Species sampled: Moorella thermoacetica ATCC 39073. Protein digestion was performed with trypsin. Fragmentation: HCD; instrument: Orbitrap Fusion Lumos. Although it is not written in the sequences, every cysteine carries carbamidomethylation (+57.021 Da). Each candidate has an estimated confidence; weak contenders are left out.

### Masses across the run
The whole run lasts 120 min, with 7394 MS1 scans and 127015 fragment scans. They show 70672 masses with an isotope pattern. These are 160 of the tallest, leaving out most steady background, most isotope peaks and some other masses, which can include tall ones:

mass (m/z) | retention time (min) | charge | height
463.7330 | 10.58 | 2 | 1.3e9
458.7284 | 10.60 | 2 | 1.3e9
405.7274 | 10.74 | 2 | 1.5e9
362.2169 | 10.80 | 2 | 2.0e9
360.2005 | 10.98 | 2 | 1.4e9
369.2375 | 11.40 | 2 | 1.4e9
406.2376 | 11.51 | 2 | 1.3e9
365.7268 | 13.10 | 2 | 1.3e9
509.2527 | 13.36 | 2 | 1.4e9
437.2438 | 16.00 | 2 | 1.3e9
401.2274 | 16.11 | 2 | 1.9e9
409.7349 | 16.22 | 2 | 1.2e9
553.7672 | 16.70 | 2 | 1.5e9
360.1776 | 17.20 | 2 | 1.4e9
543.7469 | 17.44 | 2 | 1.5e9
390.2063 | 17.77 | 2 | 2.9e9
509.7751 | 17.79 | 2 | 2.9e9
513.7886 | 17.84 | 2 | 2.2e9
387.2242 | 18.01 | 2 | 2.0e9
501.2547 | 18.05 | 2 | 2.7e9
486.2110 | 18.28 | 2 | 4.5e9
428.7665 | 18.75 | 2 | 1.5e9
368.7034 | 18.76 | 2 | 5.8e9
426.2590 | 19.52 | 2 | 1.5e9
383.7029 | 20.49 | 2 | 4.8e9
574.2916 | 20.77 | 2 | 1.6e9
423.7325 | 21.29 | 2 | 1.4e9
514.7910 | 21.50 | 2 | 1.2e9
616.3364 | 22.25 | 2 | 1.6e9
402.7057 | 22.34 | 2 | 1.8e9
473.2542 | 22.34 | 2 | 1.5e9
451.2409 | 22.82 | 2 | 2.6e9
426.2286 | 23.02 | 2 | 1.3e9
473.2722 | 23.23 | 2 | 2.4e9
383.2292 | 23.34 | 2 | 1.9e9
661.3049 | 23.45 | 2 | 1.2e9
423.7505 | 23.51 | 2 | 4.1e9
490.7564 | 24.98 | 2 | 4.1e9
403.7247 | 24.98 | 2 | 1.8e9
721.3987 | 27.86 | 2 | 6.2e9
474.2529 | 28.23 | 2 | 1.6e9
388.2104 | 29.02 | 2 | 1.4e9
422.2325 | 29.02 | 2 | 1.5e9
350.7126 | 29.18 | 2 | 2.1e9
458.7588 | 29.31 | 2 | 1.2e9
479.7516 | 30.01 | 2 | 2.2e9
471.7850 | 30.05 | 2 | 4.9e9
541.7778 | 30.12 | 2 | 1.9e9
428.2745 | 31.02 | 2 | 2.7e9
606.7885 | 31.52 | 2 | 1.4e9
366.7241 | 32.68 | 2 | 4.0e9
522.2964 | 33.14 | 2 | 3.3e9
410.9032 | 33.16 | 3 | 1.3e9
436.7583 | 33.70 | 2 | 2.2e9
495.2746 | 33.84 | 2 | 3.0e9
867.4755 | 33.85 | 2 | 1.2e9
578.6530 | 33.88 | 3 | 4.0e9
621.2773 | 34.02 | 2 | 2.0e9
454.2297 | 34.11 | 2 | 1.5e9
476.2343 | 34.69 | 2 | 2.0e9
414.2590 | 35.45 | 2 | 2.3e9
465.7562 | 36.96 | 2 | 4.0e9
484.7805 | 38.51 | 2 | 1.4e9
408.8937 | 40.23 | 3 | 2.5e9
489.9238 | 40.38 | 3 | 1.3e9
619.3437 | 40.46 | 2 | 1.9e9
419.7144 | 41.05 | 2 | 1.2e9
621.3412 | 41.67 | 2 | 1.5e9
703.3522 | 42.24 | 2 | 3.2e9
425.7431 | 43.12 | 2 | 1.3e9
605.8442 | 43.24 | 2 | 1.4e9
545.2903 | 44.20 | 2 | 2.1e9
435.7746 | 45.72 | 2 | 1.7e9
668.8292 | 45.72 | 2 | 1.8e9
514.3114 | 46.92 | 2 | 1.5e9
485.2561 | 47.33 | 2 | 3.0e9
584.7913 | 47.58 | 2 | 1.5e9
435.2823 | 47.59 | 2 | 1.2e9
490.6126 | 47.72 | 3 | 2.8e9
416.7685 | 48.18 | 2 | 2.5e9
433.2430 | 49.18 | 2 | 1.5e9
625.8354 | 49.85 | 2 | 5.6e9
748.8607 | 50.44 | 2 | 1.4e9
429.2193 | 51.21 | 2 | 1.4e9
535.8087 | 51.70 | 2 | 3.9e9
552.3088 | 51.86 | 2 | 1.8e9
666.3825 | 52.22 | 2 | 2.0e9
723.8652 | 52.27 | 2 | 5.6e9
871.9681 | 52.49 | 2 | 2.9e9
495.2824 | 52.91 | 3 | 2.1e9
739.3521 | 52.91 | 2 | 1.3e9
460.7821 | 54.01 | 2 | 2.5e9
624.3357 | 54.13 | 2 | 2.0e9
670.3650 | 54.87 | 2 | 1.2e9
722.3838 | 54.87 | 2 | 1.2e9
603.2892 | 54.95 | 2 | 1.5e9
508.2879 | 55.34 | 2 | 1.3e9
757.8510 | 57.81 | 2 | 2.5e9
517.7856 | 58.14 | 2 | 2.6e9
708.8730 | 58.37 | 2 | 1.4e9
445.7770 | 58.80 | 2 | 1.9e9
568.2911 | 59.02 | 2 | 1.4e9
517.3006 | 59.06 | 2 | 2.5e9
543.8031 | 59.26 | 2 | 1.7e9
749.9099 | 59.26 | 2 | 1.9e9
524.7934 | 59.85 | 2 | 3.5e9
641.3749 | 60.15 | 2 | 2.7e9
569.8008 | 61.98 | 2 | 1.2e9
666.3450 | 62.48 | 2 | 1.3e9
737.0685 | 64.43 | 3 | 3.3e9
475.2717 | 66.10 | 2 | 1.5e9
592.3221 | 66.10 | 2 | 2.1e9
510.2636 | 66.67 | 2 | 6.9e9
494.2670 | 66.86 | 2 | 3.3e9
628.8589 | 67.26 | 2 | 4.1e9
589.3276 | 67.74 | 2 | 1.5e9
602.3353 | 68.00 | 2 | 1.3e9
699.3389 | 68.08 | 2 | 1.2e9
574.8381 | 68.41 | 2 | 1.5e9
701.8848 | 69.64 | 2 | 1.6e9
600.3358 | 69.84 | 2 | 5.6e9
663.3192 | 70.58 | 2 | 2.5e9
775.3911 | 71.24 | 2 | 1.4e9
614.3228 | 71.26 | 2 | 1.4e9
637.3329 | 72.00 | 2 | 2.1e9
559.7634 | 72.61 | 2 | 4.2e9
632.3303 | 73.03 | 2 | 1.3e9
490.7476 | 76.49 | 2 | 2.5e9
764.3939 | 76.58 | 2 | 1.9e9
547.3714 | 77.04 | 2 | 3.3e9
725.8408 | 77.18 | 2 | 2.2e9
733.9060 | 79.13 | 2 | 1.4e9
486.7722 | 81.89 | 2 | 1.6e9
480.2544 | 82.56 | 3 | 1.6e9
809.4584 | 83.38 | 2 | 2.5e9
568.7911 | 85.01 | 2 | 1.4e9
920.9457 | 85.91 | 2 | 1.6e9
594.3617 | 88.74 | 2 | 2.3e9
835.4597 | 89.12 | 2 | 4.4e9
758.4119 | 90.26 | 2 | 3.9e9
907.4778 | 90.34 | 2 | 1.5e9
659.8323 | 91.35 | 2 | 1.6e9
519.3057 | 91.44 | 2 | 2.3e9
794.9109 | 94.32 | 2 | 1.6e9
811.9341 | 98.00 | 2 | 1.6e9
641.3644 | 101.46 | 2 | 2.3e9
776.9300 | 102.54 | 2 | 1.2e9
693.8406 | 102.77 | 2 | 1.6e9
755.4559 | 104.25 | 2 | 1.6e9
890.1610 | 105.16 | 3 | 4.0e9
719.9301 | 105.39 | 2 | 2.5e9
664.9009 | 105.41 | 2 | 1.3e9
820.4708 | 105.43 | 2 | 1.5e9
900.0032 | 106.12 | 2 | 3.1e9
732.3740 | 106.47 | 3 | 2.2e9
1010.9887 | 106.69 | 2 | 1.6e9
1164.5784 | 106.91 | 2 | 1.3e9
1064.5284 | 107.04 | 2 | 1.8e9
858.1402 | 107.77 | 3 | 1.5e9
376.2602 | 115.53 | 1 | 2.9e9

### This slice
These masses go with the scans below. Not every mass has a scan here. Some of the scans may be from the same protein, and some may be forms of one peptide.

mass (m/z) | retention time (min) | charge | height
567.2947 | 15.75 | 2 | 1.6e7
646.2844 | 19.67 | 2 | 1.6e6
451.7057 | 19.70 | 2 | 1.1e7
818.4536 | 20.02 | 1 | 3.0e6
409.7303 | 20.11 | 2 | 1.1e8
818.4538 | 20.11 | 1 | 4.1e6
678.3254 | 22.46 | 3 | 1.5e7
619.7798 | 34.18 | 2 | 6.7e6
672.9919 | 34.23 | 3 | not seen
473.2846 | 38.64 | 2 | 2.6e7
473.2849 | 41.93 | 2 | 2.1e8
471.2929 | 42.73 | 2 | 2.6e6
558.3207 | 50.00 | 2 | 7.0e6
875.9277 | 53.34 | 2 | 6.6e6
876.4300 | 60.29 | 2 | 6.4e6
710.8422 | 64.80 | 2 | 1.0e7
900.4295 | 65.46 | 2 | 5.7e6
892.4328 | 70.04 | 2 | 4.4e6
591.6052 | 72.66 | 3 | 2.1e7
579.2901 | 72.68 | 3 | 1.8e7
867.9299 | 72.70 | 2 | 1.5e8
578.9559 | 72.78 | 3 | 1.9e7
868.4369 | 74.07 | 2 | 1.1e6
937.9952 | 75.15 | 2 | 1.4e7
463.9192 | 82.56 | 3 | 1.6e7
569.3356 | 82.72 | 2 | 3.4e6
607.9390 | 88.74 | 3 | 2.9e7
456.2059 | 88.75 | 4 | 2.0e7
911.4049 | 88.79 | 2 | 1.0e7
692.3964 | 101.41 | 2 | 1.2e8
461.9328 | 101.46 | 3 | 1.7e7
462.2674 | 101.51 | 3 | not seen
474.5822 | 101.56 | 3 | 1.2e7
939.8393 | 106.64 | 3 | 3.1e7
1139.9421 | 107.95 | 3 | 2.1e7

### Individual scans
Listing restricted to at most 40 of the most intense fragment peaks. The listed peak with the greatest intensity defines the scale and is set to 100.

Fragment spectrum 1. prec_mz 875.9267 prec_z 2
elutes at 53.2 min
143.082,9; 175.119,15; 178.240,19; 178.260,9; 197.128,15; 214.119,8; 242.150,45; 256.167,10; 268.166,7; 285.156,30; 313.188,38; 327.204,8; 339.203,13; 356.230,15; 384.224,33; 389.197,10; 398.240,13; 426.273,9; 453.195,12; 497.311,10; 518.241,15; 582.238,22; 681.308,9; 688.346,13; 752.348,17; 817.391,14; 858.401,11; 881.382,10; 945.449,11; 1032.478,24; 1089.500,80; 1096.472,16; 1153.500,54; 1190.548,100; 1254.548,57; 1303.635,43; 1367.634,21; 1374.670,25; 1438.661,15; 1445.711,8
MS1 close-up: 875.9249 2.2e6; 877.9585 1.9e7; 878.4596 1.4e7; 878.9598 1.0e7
Peak identities:
175.119,y1
453.195,y3
582.238,y4
681.308,y5
752.348,y6
881.382,y7
1096.472,y9
1153.500,y10
1254.548,y11
1367.634,y12
1438.661,y13
143.082,b2
242.150,b3
313.188,b4
384.224,b5
497.311,b6
389.197,y3-CH4SO
518.241,y4-CH4SO
688.346,y6-CH4SO
817.391,y7-CH4SO
945.449,y8-CH4SO
1032.478,y9-CH4SO
1089.500,y10-CH4SO
1190.548,y11-CH4SO
1303.635,y12-CH4SO
1374.670,y13-CH4SO
1445.711,y14-CH4SO
356.230,a5
256.167,internal AAL
What it could be:
  AAVAALTGSQEAVEMM[Oxidation]R, probability 50%
  AAVAALTGSQEAVEM[Oxidation]MR, probability 45%

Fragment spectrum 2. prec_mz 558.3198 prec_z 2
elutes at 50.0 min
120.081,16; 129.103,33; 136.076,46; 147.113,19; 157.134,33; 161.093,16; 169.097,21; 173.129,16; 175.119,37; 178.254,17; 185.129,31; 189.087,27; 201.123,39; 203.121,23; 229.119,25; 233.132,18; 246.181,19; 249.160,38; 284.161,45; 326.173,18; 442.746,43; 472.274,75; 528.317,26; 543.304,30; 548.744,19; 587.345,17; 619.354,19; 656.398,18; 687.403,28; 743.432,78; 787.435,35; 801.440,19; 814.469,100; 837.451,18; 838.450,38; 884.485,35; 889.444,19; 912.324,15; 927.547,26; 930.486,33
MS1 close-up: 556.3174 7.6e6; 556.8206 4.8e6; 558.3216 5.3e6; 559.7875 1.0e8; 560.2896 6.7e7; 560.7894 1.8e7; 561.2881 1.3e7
Peak identities:
147.113,y1
246.181,y2
472.274,y4
656.398,y6
743.432,y7
814.469,y8
927.547,y9
189.087,b2
129.103,y1-H2O
284.161,b3-H2O
161.093,a2
326.173,internal PEV
What it could be:
  TSIASLAPEVK, probability 99%

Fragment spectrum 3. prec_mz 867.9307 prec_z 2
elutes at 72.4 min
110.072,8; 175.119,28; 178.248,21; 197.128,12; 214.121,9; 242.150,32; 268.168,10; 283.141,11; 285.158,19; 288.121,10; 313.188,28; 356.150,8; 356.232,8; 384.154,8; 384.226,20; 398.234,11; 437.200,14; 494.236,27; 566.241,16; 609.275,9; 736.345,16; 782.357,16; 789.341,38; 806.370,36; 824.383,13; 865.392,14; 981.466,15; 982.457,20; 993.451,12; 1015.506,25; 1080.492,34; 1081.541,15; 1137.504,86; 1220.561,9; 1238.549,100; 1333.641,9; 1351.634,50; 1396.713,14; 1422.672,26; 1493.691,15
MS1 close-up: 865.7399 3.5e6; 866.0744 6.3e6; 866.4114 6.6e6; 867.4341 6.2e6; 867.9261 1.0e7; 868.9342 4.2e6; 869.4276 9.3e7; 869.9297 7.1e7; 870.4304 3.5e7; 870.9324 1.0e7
Peak identities:
175.119,y1
437.200,y3
566.241,y4
736.345,y6
865.392,y7
993.451,y8
1137.504,y10
1238.549,y11
1351.634,y12
1422.672,y13
242.150,b3
313.188,b4
384.226,b5
356.232,a5
What it could be:
  AAVAALTGSQEAVEMMR, probability 99%

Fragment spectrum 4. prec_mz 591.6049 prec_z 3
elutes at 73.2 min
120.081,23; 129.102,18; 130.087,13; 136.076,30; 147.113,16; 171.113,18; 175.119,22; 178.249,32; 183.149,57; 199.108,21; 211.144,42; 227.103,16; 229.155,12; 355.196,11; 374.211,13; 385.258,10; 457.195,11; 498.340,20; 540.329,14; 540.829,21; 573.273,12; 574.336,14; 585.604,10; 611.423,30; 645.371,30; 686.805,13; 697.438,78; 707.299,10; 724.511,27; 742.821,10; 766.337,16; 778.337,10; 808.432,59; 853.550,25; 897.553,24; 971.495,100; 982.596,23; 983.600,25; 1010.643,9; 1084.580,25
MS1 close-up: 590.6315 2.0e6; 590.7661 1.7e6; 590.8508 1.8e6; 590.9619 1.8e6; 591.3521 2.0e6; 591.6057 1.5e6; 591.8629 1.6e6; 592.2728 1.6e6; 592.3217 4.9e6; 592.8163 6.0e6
Peak identities: nothing assigned
What it could be: no confident match

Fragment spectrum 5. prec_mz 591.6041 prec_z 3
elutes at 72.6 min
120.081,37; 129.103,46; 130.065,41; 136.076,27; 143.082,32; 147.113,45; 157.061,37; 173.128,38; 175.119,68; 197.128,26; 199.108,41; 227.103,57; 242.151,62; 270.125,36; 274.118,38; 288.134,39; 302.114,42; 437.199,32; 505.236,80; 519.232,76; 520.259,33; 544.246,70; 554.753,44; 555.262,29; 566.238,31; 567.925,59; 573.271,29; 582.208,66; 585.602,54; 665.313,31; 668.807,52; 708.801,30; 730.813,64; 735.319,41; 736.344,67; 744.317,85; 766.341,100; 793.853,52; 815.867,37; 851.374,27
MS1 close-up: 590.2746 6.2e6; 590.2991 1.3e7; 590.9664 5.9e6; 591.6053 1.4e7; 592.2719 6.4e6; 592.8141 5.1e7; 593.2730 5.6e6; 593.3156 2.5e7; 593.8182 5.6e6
Compared with scan 3, this peptide measures about 37.94 Da heavier. The peaks in common include that scan's b3, y1, y3, y4 and y6.
Peak identities:
175.119,y1
437.199,y3
566.238,y4
665.313,y5
736.344,y6
730.813,y13^2
766.341,y14^2
815.867,y15^2
544.246,y15^3
851.374,y16^2
567.925,y16^3
143.082,b2
242.151,b3
585.602,parent-H2O^3
What it could be:
  AAVAALTGSQEAVEMMR with a calcium ion in place of two protons (+37.947 Da); the site is not settled, probability 90%

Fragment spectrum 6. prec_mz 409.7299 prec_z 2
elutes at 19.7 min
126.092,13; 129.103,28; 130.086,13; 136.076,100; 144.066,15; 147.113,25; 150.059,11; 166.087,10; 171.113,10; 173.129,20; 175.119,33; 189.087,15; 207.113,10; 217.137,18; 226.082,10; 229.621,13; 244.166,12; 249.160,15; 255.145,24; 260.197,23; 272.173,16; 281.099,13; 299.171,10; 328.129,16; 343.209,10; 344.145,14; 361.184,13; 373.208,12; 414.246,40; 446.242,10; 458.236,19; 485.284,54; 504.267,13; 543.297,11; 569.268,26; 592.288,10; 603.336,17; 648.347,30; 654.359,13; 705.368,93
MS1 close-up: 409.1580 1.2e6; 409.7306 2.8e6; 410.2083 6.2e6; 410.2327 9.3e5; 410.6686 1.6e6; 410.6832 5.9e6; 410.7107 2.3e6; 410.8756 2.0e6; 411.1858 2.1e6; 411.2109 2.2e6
Peak identities:
175.119,y1
272.173,y2
343.209,y3
414.246,y4
485.284,y5
648.347,y6
705.368,y7
171.113,b2
255.145,y2-NH3
458.236,b5-H2O
136.076,imm Y
What it could be:
  IGYAAAPR, probability 99%

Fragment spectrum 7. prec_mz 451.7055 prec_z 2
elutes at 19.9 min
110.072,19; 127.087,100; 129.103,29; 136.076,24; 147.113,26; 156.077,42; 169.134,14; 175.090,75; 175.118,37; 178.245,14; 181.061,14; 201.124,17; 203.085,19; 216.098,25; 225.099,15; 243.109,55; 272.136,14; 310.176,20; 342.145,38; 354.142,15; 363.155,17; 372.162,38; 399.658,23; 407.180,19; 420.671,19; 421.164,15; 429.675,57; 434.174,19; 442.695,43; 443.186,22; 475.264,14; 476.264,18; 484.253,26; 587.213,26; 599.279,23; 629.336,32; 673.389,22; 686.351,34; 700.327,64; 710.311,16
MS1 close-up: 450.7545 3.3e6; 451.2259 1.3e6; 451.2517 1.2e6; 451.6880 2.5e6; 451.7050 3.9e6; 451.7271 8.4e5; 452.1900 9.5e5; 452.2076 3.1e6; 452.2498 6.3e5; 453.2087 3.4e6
Peak identities:
156.077,y1
243.109,y2
484.253,y4
599.279,y5
700.327,y6
203.085,b2
225.099,y2-H2O
354.142,y3-NH3
407.180,y7-H2O^2
175.090,a2
110.072,imm H
What it could be:
  AMTDLQSH, probability 99%

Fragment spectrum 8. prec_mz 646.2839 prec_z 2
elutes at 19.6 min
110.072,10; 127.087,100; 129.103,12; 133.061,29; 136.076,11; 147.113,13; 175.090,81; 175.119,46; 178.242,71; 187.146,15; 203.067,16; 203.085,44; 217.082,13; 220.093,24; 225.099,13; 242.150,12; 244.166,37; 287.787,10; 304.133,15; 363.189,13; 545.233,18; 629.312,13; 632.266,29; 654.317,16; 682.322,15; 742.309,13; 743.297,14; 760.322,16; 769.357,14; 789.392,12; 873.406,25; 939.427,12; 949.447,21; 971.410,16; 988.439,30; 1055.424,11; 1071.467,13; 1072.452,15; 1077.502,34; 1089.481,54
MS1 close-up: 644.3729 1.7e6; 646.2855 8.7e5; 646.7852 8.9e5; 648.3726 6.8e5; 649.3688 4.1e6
Relative to scan 7, the neutral mass is about 389.16 Da heavier. Recurring here: that scan's b2. Shifted by that mass: that scan's y1 to 545.233 (y5 here), y2 to 632.266 (y6 here), y4 to 873.406 (y8 here), y5 to 988.439 (y9 here), y6 to 1089.481 (y10 here).
Peak identities:
133.061,y1
220.093,y2
545.233,y5
632.266,y6
760.322,y7
873.406,y8
988.439,y9
1089.481,y10
203.085,b2
304.133,b3
203.067,y2-NH3
742.309,y7-H2O
743.297,y7-NH3
1071.467,y10-H2O
175.090,a2
217.082,internal TD
225.099,internal SH
242.150,internal LQ
110.072,imm H
What it could be:
  AMTDLQSHSTSN, probability 99%

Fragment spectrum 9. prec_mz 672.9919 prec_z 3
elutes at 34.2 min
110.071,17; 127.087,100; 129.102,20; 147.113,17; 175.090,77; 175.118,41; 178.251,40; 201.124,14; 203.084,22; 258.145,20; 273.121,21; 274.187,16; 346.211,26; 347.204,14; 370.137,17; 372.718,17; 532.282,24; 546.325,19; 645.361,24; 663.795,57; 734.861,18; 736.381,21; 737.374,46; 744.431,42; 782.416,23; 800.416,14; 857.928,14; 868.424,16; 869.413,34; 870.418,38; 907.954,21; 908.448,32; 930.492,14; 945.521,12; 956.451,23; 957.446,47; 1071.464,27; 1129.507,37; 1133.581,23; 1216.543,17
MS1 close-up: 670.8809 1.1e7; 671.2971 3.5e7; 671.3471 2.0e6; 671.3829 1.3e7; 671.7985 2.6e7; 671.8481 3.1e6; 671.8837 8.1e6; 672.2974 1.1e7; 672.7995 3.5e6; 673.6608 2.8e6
Peak identities:
147.113,y1
346.211,y3
546.325,y5
744.431,y7
372.718,y7^2
1133.581,y11
907.954,y17^2
203.084,b2
129.102,y1-H2O
258.145,y2-NH3
734.861,y14-NH3^2
175.090,a2
110.071,imm H
908.448,y17^2 M+1
What it could be:
  AMTDLQSHSTSNPTSIAQK, probability 90%

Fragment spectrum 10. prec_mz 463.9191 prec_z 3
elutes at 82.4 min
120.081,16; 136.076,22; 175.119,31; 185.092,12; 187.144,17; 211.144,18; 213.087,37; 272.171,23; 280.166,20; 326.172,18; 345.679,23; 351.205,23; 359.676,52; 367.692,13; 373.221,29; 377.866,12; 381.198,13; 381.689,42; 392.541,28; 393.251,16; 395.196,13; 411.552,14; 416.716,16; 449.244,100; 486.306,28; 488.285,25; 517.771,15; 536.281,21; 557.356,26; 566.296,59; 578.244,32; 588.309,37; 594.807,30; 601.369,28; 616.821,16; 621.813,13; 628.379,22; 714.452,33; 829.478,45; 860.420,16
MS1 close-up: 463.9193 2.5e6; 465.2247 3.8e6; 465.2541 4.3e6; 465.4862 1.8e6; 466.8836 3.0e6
Peak identities:
175.119,y1
272.171,y2
373.221,y3
486.306,y4
628.379,y6
588.309,y11^2
392.541,y11^3
351.205,b4-H2O
187.144,a2
What it could be:
  LTPGLLEAAITPR with a calcium ion in place of two protons (+37.947 Da) (unlocalised), probability 90%

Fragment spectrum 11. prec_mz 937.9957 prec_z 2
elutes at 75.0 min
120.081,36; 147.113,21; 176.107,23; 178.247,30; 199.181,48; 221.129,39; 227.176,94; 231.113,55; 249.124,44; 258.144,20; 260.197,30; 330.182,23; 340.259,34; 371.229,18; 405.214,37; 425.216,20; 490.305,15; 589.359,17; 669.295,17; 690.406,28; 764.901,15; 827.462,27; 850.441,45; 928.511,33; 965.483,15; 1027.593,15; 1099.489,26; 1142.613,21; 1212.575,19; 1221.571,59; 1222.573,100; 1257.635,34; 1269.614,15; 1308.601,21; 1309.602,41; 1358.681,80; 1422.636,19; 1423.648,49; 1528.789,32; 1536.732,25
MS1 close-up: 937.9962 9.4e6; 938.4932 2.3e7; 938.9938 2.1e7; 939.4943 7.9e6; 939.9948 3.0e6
Peak identities:
425.216,y3
850.441,y8
1221.571,y11
1308.601,y12
1422.636,y13
227.176,b2
340.259,b3
199.181,a2
What it could be:
  LLILNSPCNPTGAVYSR, probability 90%

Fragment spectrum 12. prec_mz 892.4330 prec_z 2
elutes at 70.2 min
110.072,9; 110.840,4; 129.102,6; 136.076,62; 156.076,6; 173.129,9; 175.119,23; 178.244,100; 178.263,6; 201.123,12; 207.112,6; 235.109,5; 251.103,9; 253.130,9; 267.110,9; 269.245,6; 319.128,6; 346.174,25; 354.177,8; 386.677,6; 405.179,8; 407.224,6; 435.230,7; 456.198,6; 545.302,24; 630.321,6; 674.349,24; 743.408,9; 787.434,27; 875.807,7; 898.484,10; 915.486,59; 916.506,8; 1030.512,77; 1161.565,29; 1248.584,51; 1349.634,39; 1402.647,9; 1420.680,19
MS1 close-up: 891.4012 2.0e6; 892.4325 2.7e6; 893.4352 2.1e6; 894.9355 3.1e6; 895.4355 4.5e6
Peak identities:
175.119,y1
545.302,y5
674.349,y6
787.434,y7
915.486,y8
1030.512,y9
1161.565,y10
1248.584,y11
1349.634,y12
1420.680,y13
201.123,b2
435.230,b4
1402.647,y13-H2O
346.174,b3-H2O
173.129,a2
207.112,internal YA-CO
235.109,internal YA
251.103,internal SY
136.076,imm Y
What it could be:
  LSYATSMDQIEAGLER, probability 99%

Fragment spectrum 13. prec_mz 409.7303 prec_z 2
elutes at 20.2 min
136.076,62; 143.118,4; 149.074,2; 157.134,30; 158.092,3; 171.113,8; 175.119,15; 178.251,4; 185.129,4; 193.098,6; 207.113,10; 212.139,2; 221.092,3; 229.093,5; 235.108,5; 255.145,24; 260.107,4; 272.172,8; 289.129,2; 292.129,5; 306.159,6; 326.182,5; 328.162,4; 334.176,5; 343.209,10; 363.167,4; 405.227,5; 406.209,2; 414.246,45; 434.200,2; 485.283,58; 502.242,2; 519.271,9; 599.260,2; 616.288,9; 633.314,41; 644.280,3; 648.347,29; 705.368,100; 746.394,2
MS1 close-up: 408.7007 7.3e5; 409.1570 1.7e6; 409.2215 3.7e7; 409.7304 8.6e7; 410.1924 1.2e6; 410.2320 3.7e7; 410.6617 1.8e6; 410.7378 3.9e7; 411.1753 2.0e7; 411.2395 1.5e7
The same precursor as scan 6 and at about the same time. Recurring here: scan 6's b2, y1, y2, y3, y4, y5, y6 and y7.
Peak identities:
175.119,y1
272.172,y2
343.209,y3
414.246,y4
485.283,y5
648.347,y6
705.368,y7
171.113,b2
334.176,b3
158.092,y1-NH3
255.145,y2-NH3
326.182,y3-NH3
143.118,a2
193.098,internal GY-CO
207.113,internal YA-CO
221.092,internal GY
235.108,internal YA
292.129,internal GYA
363.167,internal GYAA
136.076,imm Y
What it could be:
  IGYAAAPR, probability 99%

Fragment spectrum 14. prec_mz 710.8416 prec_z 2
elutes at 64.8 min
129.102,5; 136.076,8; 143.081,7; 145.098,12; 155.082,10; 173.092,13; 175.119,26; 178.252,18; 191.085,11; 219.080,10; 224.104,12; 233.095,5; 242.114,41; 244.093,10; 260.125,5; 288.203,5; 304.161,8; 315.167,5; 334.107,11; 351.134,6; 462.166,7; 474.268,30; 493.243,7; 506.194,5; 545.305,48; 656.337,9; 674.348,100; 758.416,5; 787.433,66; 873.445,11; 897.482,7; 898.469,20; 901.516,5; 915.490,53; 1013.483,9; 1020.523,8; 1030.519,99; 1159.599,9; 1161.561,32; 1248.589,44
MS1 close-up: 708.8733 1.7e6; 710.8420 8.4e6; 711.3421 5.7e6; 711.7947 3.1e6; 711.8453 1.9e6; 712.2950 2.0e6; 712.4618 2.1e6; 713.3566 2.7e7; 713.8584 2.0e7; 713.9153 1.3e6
Relative to scan 12, this peptide measures about 363.18 Da lighter. Recurring here: that scan's y1, y5, y6, y7, y8, y9, y10 and y11.
Peak identities:
175.119,y1
304.161,y2
474.268,y4
545.305,y5
674.348,y6
787.433,y7
915.490,y8
1030.519,y9
1161.561,y10
1248.589,y11
173.092,b2
260.125,b3
506.194,b5
656.337,y6-H2O
897.482,y8-H2O
898.469,y8-NH3
1013.483,y9-NH3
155.082,b2-H2O
242.114,b3-H2O
145.098,a2
191.085,internal SM-CO
219.080,internal SM
244.093,internal DQ
334.107,internal SMD
462.166,internal SMDQ
What it could be:
  ATSMDQIEAGLER, probability 99%

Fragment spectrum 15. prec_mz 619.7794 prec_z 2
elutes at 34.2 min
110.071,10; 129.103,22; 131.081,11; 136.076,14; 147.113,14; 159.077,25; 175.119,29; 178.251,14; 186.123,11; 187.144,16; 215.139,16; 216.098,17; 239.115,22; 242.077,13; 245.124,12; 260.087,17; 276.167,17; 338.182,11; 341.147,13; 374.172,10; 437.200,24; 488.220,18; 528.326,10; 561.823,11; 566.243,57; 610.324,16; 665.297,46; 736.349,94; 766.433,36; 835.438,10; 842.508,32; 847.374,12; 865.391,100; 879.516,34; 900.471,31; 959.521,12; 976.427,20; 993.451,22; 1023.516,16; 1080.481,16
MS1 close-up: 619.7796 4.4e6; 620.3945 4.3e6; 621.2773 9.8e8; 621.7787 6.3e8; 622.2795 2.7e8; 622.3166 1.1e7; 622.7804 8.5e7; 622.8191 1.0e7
Against scan 3, this peptide measures about 496.30 Da lighter. Recurring here: that scan's y1, y3, y4, y6, y7 and y8.
Peak identities:
175.119,y1
437.200,y3
566.243,y4
736.349,y6
865.391,y7
993.451,y8
1080.481,y9
159.077,b2
374.172,b4
847.374,y7-H2O
976.427,y8-NH3
488.220,y8-H2O^2
131.081,a2
216.098,internal SQ
What it could be:
  TGSQEAVEMMR, probability 99%

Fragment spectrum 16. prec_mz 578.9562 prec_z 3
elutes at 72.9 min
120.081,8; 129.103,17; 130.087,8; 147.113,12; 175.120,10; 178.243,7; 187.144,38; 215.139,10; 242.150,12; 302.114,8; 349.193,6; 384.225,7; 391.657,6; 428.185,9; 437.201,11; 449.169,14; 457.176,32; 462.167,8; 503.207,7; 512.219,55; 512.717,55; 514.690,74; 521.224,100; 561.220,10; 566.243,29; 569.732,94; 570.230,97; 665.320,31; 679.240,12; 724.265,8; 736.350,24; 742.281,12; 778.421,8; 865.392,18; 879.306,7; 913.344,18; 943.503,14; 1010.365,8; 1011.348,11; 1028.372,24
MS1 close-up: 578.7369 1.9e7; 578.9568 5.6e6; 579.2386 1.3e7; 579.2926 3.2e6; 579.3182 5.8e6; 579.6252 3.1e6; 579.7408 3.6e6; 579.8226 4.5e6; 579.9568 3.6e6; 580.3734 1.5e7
The same neutral mass as scan 3, in a different charge state and at about the same time. Shared peaks include scan 3's b3, b5, y1, y3, y4, y6 and y7.
Peak identities:
175.120,y1
437.201,y3
566.243,y4
736.350,y6
865.392,y7
242.150,b3
384.225,b5
What it could be:
  AAVAALTGSQEAVEMMR, probability 90%

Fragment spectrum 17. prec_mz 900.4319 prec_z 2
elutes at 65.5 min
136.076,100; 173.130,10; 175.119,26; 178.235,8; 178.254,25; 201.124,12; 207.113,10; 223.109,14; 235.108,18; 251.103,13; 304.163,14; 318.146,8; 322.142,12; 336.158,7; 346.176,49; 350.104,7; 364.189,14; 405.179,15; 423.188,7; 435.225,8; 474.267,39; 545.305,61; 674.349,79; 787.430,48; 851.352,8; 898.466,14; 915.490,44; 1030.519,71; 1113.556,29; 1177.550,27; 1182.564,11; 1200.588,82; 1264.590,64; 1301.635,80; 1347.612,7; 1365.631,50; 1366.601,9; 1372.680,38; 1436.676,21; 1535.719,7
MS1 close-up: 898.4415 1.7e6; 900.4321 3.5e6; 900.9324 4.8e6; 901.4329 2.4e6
Compared with scan 12, this peptide measures about 16.00 Da heavier. The peaks in common include scan 12's b2, b4, y1, y5, y6, y7, y8 and y9. Moved by the same mass: scan 12's y10 to 1177.550, y11 to 1264.590, y12 to 1365.631, y13 to 1436.676.
Peak identities:
175.119,y1
304.163,y2
474.267,y4
545.305,y5
674.349,y6
787.430,y7
915.490,y8
1030.519,y9
1177.550,y10
1264.590,y11
1365.631,y12
1436.676,y13
201.124,b2
364.189,b3
435.225,b4
898.466,y8-NH3
1113.556,y10-CH4SO
1200.588,y11-CH4SO
1301.635,y12-CH4SO
1347.612,y12-H2O
1372.680,y13-CH4SO
346.176,b3-H2O
1366.601,b13-NH3
173.130,a2
207.113,internal YA-CO
223.109,internal SY-CO
235.108,internal YA
251.103,internal SY
318.146,internal YAT-H2O
322.142,internal SYA
336.158,internal YAT
350.104,internal SM[Oxidation]D
423.188,internal SYAT
136.076,imm Y
What it could be:
  LSYATSM[Oxidation]DQIEAGLER, probability 99%

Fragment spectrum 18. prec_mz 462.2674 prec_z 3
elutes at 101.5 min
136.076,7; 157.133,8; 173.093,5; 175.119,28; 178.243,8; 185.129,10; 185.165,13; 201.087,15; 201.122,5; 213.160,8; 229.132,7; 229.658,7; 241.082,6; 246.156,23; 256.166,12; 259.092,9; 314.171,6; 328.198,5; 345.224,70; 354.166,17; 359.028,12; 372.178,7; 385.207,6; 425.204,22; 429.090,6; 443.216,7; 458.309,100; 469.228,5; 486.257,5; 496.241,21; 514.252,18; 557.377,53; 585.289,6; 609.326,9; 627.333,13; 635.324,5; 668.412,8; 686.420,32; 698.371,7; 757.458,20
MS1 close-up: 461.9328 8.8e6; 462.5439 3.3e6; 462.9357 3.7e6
Peak identities:
175.119,y1
246.156,y2
345.224,y3
458.309,y4
229.658,y4^2
557.377,y5
686.420,y6
757.458,y7
259.092,b2
372.178,b3
443.216,b4
514.252,b5
627.333,b6
698.371,b7
229.132,y2-NH3
328.198,y3-NH3
668.412,y6-H2O
241.082,b2-H2O
354.166,b3-H2O
425.204,b4-H2O
496.241,b5-H2O
609.326,b6-H2O
486.257,a5
157.133,internal LA-CO
173.093,internal AE-CO
185.129,internal LA
185.165,internal VI-CO
201.087,internal AE
213.160,internal VI
256.166,internal LAA
314.171,internal ELA
385.207,internal ELAA
What it could be:
  EELAALAEVIVAR picked at isotope +1, probability 99%

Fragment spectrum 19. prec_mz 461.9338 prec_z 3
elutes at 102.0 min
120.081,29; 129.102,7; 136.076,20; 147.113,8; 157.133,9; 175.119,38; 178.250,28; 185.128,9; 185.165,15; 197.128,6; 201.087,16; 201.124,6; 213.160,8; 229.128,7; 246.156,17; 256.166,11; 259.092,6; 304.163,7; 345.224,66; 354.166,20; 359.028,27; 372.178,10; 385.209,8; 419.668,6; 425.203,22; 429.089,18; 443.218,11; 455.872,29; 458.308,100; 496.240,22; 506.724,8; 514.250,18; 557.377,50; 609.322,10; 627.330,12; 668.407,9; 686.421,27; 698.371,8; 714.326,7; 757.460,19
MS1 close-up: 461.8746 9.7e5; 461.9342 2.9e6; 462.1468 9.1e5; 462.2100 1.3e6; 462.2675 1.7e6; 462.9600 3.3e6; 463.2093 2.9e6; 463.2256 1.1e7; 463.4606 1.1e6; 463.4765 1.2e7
Peak identities:
175.119,y1
246.156,y2
345.224,y3
458.308,y4
557.377,y5
686.421,y6
757.460,y7
259.092,b2
372.178,b3
443.218,b4
514.250,b5
627.330,b6
698.371,b7
229.128,y2-NH3
668.407,y6-H2O
354.166,b3-H2O
425.203,b4-H2O
496.240,b5-H2O
609.322,b6-H2O
157.133,internal LA-CO
185.128,internal LA
185.165,internal VI-CO
201.087,internal AE
213.160,internal VI
256.166,internal LAA
385.209,internal ELAA
What it could be:
  EELAALAEVIVAR, probability 99%

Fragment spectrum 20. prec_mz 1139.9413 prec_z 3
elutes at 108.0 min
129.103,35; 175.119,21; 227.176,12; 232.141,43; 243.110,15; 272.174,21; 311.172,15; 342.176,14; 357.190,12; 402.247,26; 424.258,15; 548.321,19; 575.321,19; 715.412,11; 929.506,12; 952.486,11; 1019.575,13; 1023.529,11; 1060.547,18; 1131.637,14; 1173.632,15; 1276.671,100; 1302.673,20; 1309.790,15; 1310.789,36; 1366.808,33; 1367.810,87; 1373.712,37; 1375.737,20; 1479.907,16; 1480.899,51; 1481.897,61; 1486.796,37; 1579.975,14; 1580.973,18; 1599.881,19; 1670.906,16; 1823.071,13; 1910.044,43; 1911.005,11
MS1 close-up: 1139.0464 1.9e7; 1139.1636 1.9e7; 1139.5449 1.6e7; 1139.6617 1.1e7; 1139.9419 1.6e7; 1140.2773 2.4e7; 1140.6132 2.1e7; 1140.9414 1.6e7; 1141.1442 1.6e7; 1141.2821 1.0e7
Peak identities:
175.119,y1
548.321,y4
952.486,y8
1023.529,y9
1276.671,y12
1375.737,y13
What it could be:
  VLGNSTDVATALLNEFQVAVVPGVAFGAEPYLR, probability 60%
Probable co-eluting peptide: WLGVNQVIGPASLILGLIQER, 2+, precursor 1138.66. Ions: b3 357.190, y6 715.412, y12 1309.790, y13 1366.808

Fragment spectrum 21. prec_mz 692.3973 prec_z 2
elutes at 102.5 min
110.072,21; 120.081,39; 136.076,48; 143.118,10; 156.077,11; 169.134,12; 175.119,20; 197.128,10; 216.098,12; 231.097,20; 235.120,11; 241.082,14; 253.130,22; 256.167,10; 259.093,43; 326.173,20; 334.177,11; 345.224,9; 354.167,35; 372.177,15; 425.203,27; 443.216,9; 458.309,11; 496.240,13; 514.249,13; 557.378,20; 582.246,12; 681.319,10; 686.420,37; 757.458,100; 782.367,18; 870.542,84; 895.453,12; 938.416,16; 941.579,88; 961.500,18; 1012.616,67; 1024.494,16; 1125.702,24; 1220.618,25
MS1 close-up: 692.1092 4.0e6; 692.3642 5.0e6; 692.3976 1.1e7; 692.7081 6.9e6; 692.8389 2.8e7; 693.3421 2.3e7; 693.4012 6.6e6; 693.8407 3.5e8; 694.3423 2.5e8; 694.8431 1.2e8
Same neutral mass as scan 19, at another charge and at about the same time. Recurring here: that scan's b4, b5, y1, y3, y4, y5, y6 and y7.
Peak identities:
175.119,y1
345.224,y3
458.309,y4
557.378,y5
686.420,y6
757.458,y7
870.542,y8
941.579,y9
1012.616,y10
1125.702,y11
259.093,b2
372.177,b3
443.216,b4
514.249,b5
241.082,b2-H2O
354.167,b3-H2O
425.203,b4-H2O
496.240,b5-H2O
231.097,a2
256.167,internal LAA
What it could be:
  EELAALAEVIVAR, probability 99%

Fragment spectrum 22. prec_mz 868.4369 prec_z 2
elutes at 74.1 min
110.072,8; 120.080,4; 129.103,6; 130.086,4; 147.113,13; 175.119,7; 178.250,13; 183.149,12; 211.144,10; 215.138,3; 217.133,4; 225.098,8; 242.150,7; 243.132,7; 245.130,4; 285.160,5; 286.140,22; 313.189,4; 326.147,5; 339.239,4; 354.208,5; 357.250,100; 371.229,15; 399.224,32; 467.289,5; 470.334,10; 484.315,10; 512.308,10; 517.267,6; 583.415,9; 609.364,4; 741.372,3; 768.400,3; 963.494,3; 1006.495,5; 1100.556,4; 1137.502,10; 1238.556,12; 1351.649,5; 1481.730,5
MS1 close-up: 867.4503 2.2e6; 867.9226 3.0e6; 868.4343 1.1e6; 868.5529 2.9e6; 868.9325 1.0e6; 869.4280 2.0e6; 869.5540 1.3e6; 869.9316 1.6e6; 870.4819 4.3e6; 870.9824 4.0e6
Peak identities:
175.119,y1
1137.502,y10
1238.556,y11
1351.649,y12
242.150,b3
313.189,b4
What it could be:
  AAVAALTGSQEAVEMMR picked at isotope +1, probability 85%

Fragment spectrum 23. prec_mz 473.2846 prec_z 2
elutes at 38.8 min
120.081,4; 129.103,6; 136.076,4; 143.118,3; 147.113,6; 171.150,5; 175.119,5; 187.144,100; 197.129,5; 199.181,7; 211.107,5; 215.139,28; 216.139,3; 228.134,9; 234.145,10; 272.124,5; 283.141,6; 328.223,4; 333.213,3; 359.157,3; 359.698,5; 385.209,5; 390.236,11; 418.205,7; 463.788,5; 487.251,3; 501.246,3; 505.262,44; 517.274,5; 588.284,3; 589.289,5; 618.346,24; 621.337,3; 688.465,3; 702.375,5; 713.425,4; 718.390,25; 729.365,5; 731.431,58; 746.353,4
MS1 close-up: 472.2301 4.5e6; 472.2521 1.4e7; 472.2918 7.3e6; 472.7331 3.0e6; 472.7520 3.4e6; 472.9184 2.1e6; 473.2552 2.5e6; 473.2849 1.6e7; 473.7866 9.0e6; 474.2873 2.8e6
Peak identities:
147.113,y1
234.145,y2
333.213,y3
390.236,y4
505.262,y5
618.346,y6
731.431,y7
215.139,b2
328.223,b3
129.103,y1-H2O
487.251,y5-H2O
713.425,y7-H2O
197.129,b2-H2O
187.144,a2
272.124,internal DGV
359.157,internal DGVS
385.209,internal IDGV
What it could be:
  TILIDGVSK, probability 50%
  TIIIDGVSK, probability 50%

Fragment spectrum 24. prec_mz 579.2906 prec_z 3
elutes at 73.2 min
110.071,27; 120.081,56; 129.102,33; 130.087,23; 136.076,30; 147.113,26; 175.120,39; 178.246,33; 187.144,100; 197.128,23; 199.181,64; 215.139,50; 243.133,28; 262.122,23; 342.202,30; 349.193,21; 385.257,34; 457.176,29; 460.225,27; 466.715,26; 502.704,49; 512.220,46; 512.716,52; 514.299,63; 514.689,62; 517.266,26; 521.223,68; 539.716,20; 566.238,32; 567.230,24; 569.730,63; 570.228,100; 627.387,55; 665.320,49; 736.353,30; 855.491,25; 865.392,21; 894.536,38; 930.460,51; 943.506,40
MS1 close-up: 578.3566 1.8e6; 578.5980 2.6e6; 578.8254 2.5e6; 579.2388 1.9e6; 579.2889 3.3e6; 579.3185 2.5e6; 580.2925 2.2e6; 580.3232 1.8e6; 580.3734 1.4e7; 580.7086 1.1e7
Peak identities:
175.120,y1
566.238,y4
665.320,y5
736.353,y6
865.392,y7
What it could be:
  AAVAALTGSQEAVEMMR picked at isotope +1, probability 90%

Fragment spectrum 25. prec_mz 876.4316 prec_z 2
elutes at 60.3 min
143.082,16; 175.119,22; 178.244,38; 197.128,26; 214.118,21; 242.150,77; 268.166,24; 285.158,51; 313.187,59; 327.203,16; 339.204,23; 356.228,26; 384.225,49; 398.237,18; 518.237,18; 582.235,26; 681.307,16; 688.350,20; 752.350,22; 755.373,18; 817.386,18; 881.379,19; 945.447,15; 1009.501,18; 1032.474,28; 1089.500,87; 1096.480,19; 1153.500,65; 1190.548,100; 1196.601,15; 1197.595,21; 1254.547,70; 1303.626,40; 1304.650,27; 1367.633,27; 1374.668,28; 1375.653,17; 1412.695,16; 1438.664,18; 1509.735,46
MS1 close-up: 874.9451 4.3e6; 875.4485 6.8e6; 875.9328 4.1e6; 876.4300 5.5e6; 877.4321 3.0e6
Peak identities:
175.119,y1
582.235,y4
681.307,y5
752.350,y6
881.379,y7
1096.480,y9
1153.500,y10
1254.547,y11
1367.633,y12
1438.664,y13
143.082,b2
242.150,b3
313.187,b4
384.225,b5
518.237,y4-CH4SO
688.350,y6-CH4SO
817.386,y7-CH4SO
945.447,y8-CH4SO
1032.474,y9-CH4SO
1089.500,y10-CH4SO
1190.548,y11-CH4SO
1303.626,y12-CH4SO
1374.668,y13-CH4SO
356.228,a5
What it could be:
  AAVAALTGSQEAVEM[Oxidation]MR picked at isotope +1, probability 50%
  AAVAALTGSQEAVEMM[Oxidation]R picked at isotope +1, probability 45%

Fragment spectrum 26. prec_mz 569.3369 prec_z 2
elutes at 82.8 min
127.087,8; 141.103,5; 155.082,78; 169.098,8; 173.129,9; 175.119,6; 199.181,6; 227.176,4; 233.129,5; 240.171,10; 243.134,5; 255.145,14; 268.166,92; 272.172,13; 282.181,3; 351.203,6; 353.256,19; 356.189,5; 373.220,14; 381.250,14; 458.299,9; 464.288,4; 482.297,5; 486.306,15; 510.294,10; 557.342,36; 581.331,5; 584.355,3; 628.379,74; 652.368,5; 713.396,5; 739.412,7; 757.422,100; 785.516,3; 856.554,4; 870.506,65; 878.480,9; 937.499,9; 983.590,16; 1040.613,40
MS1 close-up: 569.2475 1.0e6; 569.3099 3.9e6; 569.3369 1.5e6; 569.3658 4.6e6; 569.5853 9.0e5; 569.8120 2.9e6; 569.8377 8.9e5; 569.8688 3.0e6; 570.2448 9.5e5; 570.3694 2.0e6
Compared with scan 10, this peptide measures about 252.08 Da lighter. Shared peaks include scan 10's y1, y2, y3, y4 and y6.
Peak identities:
175.119,y1
272.172,y2
373.220,y3
486.306,y4
557.342,y5
628.379,y6
757.422,y7
870.506,y8
983.590,y9
1040.613,y10
155.082,b2
268.166,b3
381.250,b4
510.294,b5
581.331,b6
652.368,b7
255.145,y2-NH3
356.189,y3-NH3
739.412,y7-H2O
127.087,a2
240.171,a3
353.256,a4
482.297,a5
199.181,internal LL-CO
227.176,internal LL
243.134,internal LE
What it could be:
  PGLLEAAITPR, probability 99%

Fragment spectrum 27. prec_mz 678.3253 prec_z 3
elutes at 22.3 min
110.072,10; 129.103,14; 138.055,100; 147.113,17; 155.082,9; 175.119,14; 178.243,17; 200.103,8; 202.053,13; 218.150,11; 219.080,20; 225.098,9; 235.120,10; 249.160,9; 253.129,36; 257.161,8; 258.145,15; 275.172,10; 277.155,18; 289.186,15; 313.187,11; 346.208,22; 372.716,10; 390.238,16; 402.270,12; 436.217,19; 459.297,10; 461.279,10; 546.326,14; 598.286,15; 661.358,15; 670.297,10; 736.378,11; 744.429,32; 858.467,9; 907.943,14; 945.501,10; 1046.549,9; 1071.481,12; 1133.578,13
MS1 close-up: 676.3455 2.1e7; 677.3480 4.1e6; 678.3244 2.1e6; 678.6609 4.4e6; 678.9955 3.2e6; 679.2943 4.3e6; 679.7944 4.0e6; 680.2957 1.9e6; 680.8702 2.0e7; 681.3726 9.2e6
Against scan 9, this peptide measures about 16.00 Da heavier. The peaks in common include scan 9's y1, y3, y5, y7, y7^2, y11 and y17^2. Shifted by that mass: scan 9's b2 to 219.080.
Peak identities:
147.113,y1
275.172,y2
346.208,y3
459.297,y4
546.326,y5
744.429,y7
372.716,y7^2
858.467,y8
945.501,y9
1046.549,y10
1133.578,y11
907.943,y17^2
219.080,b2
129.103,y1-H2O
257.161,y2-H2O
258.145,y2-NH3
155.082,b2-CH4SO
313.187,internal IAQ
110.072,imm H
What it could be:
  AM[Oxidation]TDLQSHSTSNPTSIAQK, probability 99%

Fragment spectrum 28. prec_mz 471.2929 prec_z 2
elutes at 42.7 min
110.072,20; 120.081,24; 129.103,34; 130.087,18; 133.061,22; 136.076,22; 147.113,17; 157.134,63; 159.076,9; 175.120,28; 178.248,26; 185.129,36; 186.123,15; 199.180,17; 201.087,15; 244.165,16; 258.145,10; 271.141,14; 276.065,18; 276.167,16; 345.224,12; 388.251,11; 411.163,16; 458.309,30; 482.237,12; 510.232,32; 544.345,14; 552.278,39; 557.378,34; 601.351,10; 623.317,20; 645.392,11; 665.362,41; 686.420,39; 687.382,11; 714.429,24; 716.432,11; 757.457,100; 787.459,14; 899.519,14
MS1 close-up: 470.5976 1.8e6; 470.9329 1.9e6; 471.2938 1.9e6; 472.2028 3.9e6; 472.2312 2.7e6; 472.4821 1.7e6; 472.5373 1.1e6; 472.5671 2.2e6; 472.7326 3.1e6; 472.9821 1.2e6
Against scan 19, this peptide measures about 442.21 Da lighter. The peaks in common include scan 19's y1, y3, y4, y5, y6 and y7.
Peak identities:
175.120,y1
345.224,y3
458.309,y4
557.378,y5
686.420,y6
757.457,y7
185.129,b2
157.134,a2
What it could be:
  ALAEVIVAR, probability 99%

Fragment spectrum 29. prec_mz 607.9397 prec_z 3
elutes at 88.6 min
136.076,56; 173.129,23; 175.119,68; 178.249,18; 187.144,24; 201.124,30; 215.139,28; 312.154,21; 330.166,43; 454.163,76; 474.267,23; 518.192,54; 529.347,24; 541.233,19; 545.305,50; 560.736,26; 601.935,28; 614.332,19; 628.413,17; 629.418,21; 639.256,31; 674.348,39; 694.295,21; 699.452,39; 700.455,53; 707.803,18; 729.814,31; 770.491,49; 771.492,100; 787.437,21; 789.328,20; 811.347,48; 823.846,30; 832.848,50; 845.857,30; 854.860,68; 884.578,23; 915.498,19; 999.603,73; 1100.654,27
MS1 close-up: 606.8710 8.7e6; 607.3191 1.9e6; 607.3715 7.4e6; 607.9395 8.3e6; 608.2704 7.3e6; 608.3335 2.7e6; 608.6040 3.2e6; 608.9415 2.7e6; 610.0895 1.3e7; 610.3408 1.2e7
Against scan 12, this peptide measures about 37.95 Da heavier. Recurring here: scan 12's b2, y1, y5, y6, y7 and y8.
Peak identities:
175.119,y1
474.267,y4
545.305,y5
674.348,y6
787.437,y7
915.498,y8
694.295,y12^2
729.814,y13^2
811.347,y14^2
541.233,y14^3
854.860,y15^2
201.124,b2
845.857,y15-H2O^2
173.129,a2
601.935,parent-H2O^3
136.076,imm Y
What it could be:
  LSYATSMDQIEAGLER with a calcium ion in place of two protons (+37.947 Da) (unlocalised), probability 90%

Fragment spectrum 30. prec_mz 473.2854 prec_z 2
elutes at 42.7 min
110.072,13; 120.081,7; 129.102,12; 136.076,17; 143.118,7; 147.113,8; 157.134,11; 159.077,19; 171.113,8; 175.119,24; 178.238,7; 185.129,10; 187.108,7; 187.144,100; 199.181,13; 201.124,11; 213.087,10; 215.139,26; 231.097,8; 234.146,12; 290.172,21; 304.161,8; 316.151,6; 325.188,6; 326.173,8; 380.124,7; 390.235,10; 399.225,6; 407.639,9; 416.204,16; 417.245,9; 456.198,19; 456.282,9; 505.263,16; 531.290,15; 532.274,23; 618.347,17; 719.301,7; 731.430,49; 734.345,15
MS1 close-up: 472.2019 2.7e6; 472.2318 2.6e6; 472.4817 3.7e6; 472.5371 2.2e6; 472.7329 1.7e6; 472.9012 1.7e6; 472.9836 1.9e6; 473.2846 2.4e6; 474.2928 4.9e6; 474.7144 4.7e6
Peak identities:
147.113,y1
234.146,y2
390.235,y4
505.263,y5
618.347,y6
731.430,y7
215.139,b2
129.102,y1-H2O
187.108,y4-NH3^2
187.144,a2
399.225,internal LIDG
What it could be:
  TILIDGVSK, probability 50%
  TIIIDGVSK, probability 50%

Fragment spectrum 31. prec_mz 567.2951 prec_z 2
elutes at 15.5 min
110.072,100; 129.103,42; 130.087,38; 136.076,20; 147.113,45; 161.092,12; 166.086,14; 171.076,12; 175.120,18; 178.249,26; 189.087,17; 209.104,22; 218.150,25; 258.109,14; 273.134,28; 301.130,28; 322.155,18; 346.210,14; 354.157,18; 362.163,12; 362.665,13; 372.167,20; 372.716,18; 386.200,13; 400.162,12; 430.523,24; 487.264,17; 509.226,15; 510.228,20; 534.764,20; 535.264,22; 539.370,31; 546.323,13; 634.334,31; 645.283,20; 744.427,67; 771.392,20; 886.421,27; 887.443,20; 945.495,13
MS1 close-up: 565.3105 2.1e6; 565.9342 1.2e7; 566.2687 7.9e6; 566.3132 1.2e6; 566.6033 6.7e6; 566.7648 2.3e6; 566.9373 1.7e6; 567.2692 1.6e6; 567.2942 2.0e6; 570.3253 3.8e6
Relative to scan 9, the neutral mass is about 883.38 Da lighter. Shared peaks include scan 9's y1, y3, y5, y7 and y7^2.
Peak identities:
147.113,y1
346.210,y3
546.323,y5
744.427,y7
372.716,y7^2
945.495,y9
189.087,b2
129.103,y1-H2O
130.087,y1-NH3
171.076,b2-H2O
258.109,b3-H2O
161.092,a2
What it could be:
  STSNPTSIAQK, probability 99%

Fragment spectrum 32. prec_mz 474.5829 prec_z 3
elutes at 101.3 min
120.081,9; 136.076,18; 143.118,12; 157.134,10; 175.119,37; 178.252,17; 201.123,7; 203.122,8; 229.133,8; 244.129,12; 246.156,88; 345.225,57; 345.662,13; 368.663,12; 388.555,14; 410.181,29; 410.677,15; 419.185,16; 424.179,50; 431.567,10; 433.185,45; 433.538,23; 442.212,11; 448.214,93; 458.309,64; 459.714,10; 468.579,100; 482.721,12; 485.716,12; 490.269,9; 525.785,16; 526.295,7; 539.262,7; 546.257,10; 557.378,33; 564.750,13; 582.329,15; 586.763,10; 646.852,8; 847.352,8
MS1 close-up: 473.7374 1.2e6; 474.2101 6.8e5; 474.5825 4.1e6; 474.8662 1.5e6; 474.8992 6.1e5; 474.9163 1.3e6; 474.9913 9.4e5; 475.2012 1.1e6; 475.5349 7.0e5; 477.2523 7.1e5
Against scan 21, the neutral mass is about 37.95 Da heavier. Shared peaks include scan 21's y1, y3, y4 and y5.
Peak identities:
175.119,y1
246.156,y2
345.225,y3
458.309,y4
557.378,y5
490.269,y9^2
525.785,y10^2
582.329,y11^2
388.555,y11^3
646.852,y12^2
431.567,y12^3
229.133,y2-NH3
847.352,b8-H2O
468.579,parent-H2O^3
What it could be:
  EELAALAEVIVAR with a calcium ion in place of two protons (+37.947 Da); the site is not settled, probability 90%

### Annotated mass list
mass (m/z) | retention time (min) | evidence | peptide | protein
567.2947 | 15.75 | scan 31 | STSNPTSIAQK | Aminotransferase (Q2RIE0)
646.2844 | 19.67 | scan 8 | AMTDLQSHSTSN | Aminotransferase (Q2RIE0)
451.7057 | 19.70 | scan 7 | AMTDLQSH | Aminotransferase (Q2RIE0)
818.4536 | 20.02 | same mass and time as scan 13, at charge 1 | IGYAAAPR | Aminotransferase (Q2RIE0)
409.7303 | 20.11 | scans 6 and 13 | IGYAAAPR | Aminotransferase (Q2RIE0)
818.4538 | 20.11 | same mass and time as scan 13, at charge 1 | IGYAAAPR | Aminotransferase (Q2RIE0)
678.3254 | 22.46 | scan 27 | AM[Oxidation]TDLQSHSTSNPTSIAQK | Aminotransferase (Q2RIE0)
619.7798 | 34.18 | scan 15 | TGSQEAVEMMR | Aminotransferase (Q2RIE0)
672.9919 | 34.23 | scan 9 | AMTDLQSHSTSNPTSIAQK | Aminotransferase (Q2RIE0)
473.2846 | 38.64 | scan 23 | TILIDGVSK (I or L uncertain) | Aminotransferase (Q2RIE0)
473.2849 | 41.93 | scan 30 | TILIDGVSK (I or L uncertain) | Aminotransferase (Q2RIE0)
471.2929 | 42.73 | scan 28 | ALAEVIVAR | Aminotransferase (Q2RIE0)
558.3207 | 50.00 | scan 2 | TSIASLAPEVK | Aminotransferase (Q2RIE0)
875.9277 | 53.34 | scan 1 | AAVAALTGSQEAVEMM[Oxidation]R (site uncertain) | Aminotransferase (Q2RIE0)
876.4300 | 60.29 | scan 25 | AAVAALTGSQEAVEM[Oxidation]MR picked at isotope +1 (site uncertain) | Aminotransferase (Q2RIE0)
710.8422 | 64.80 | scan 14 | ATSMDQIEAGLER | Aminotransferase (Q2RIE0)
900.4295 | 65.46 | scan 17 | LSYATSM[Oxidation]DQIEAGLER | Aminotransferase (Q2RIE0)
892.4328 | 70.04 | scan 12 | LSYATSMDQIEAGLER | Aminotransferase (Q2RIE0)
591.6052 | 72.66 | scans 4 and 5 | AAVAALTGSQEAVEMMR with a calcium ion in place of two protons (+37.947 Da) (unlocalised) | Aminotransferase (Q2RIE0)
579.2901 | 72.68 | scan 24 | AAVAALTGSQEAVEMMR picked at isotope +1 | Aminotransferase (Q2RIE0)
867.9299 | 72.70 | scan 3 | AAVAALTGSQEAVEMMR | Aminotransferase (Q2RIE0)
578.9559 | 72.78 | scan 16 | AAVAALTGSQEAVEMMR | Aminotransferase (Q2RIE0)
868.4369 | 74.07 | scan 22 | AAVAALTGSQEAVEMMR picked at isotope +1 | Aminotransferase (Q2RIE0)
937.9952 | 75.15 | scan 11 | LLILNSPCNPTGAVYSR | Aminotransferase (Q2RIE0)
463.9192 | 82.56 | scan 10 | LTPGLLEAAITPR with a calcium ion in place of two protons (+37.947 Da); the site is not settled | Aminotransferase (Q2RIE0)
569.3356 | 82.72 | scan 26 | PGLLEAAITPR | Aminotransferase (Q2RIE0)
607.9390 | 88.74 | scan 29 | LSYATSMDQIEAGLER, carrying a calcium ion in place of two protons (+37.947 Da) at an undetermined site | Aminotransferase (Q2RIE0)
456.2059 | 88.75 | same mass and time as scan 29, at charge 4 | LSYATSMDQIEAGLER + a calcium ion in place of two protons (+37.947 Da) (site open) | Aminotransferase (Q2RIE0)
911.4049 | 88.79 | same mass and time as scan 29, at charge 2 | LSYATSMDQIEAGLER with a calcium ion in place of two protons (+37.947 Da) (unlocalised) | Aminotransferase (Q2RIE0)
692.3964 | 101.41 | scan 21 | EELAALAEVIVAR | Aminotransferase (Q2RIE0)
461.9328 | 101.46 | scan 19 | EELAALAEVIVAR | Aminotransferase (Q2RIE0)
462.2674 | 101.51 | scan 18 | EELAALAEVIVAR picked at isotope +1 | Aminotransferase (Q2RIE0)
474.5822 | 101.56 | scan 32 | EELAALAEVIVAR + a calcium ion in place of two protons (+37.947 Da) (site open) | Aminotransferase (Q2RIE0)
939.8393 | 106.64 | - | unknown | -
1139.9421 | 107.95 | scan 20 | VLGNSTDVATALLNEFQVAVVPGVAFGAEPYLR (uncertain) | Aminotransferase (Q2RIE0), if the peptide is right

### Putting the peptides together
- Scans 1, 2, 3, 5, 6, 7, 8, 9, 10, 11, 12, 13, 14, 15, 16, 17, 18, 19, 21, 22, 23, 24, 25, 26, 27, 28, 29, 30, 31 and 32: 16 peptides of Aminotransferase (Moth_1490, Q2RIE0). These scans cover residues 150-162, 165-194, 215-225, 228-236, 245-252, 257-292 and 372-387 of its 396 residues. Scan 20 may belong here too.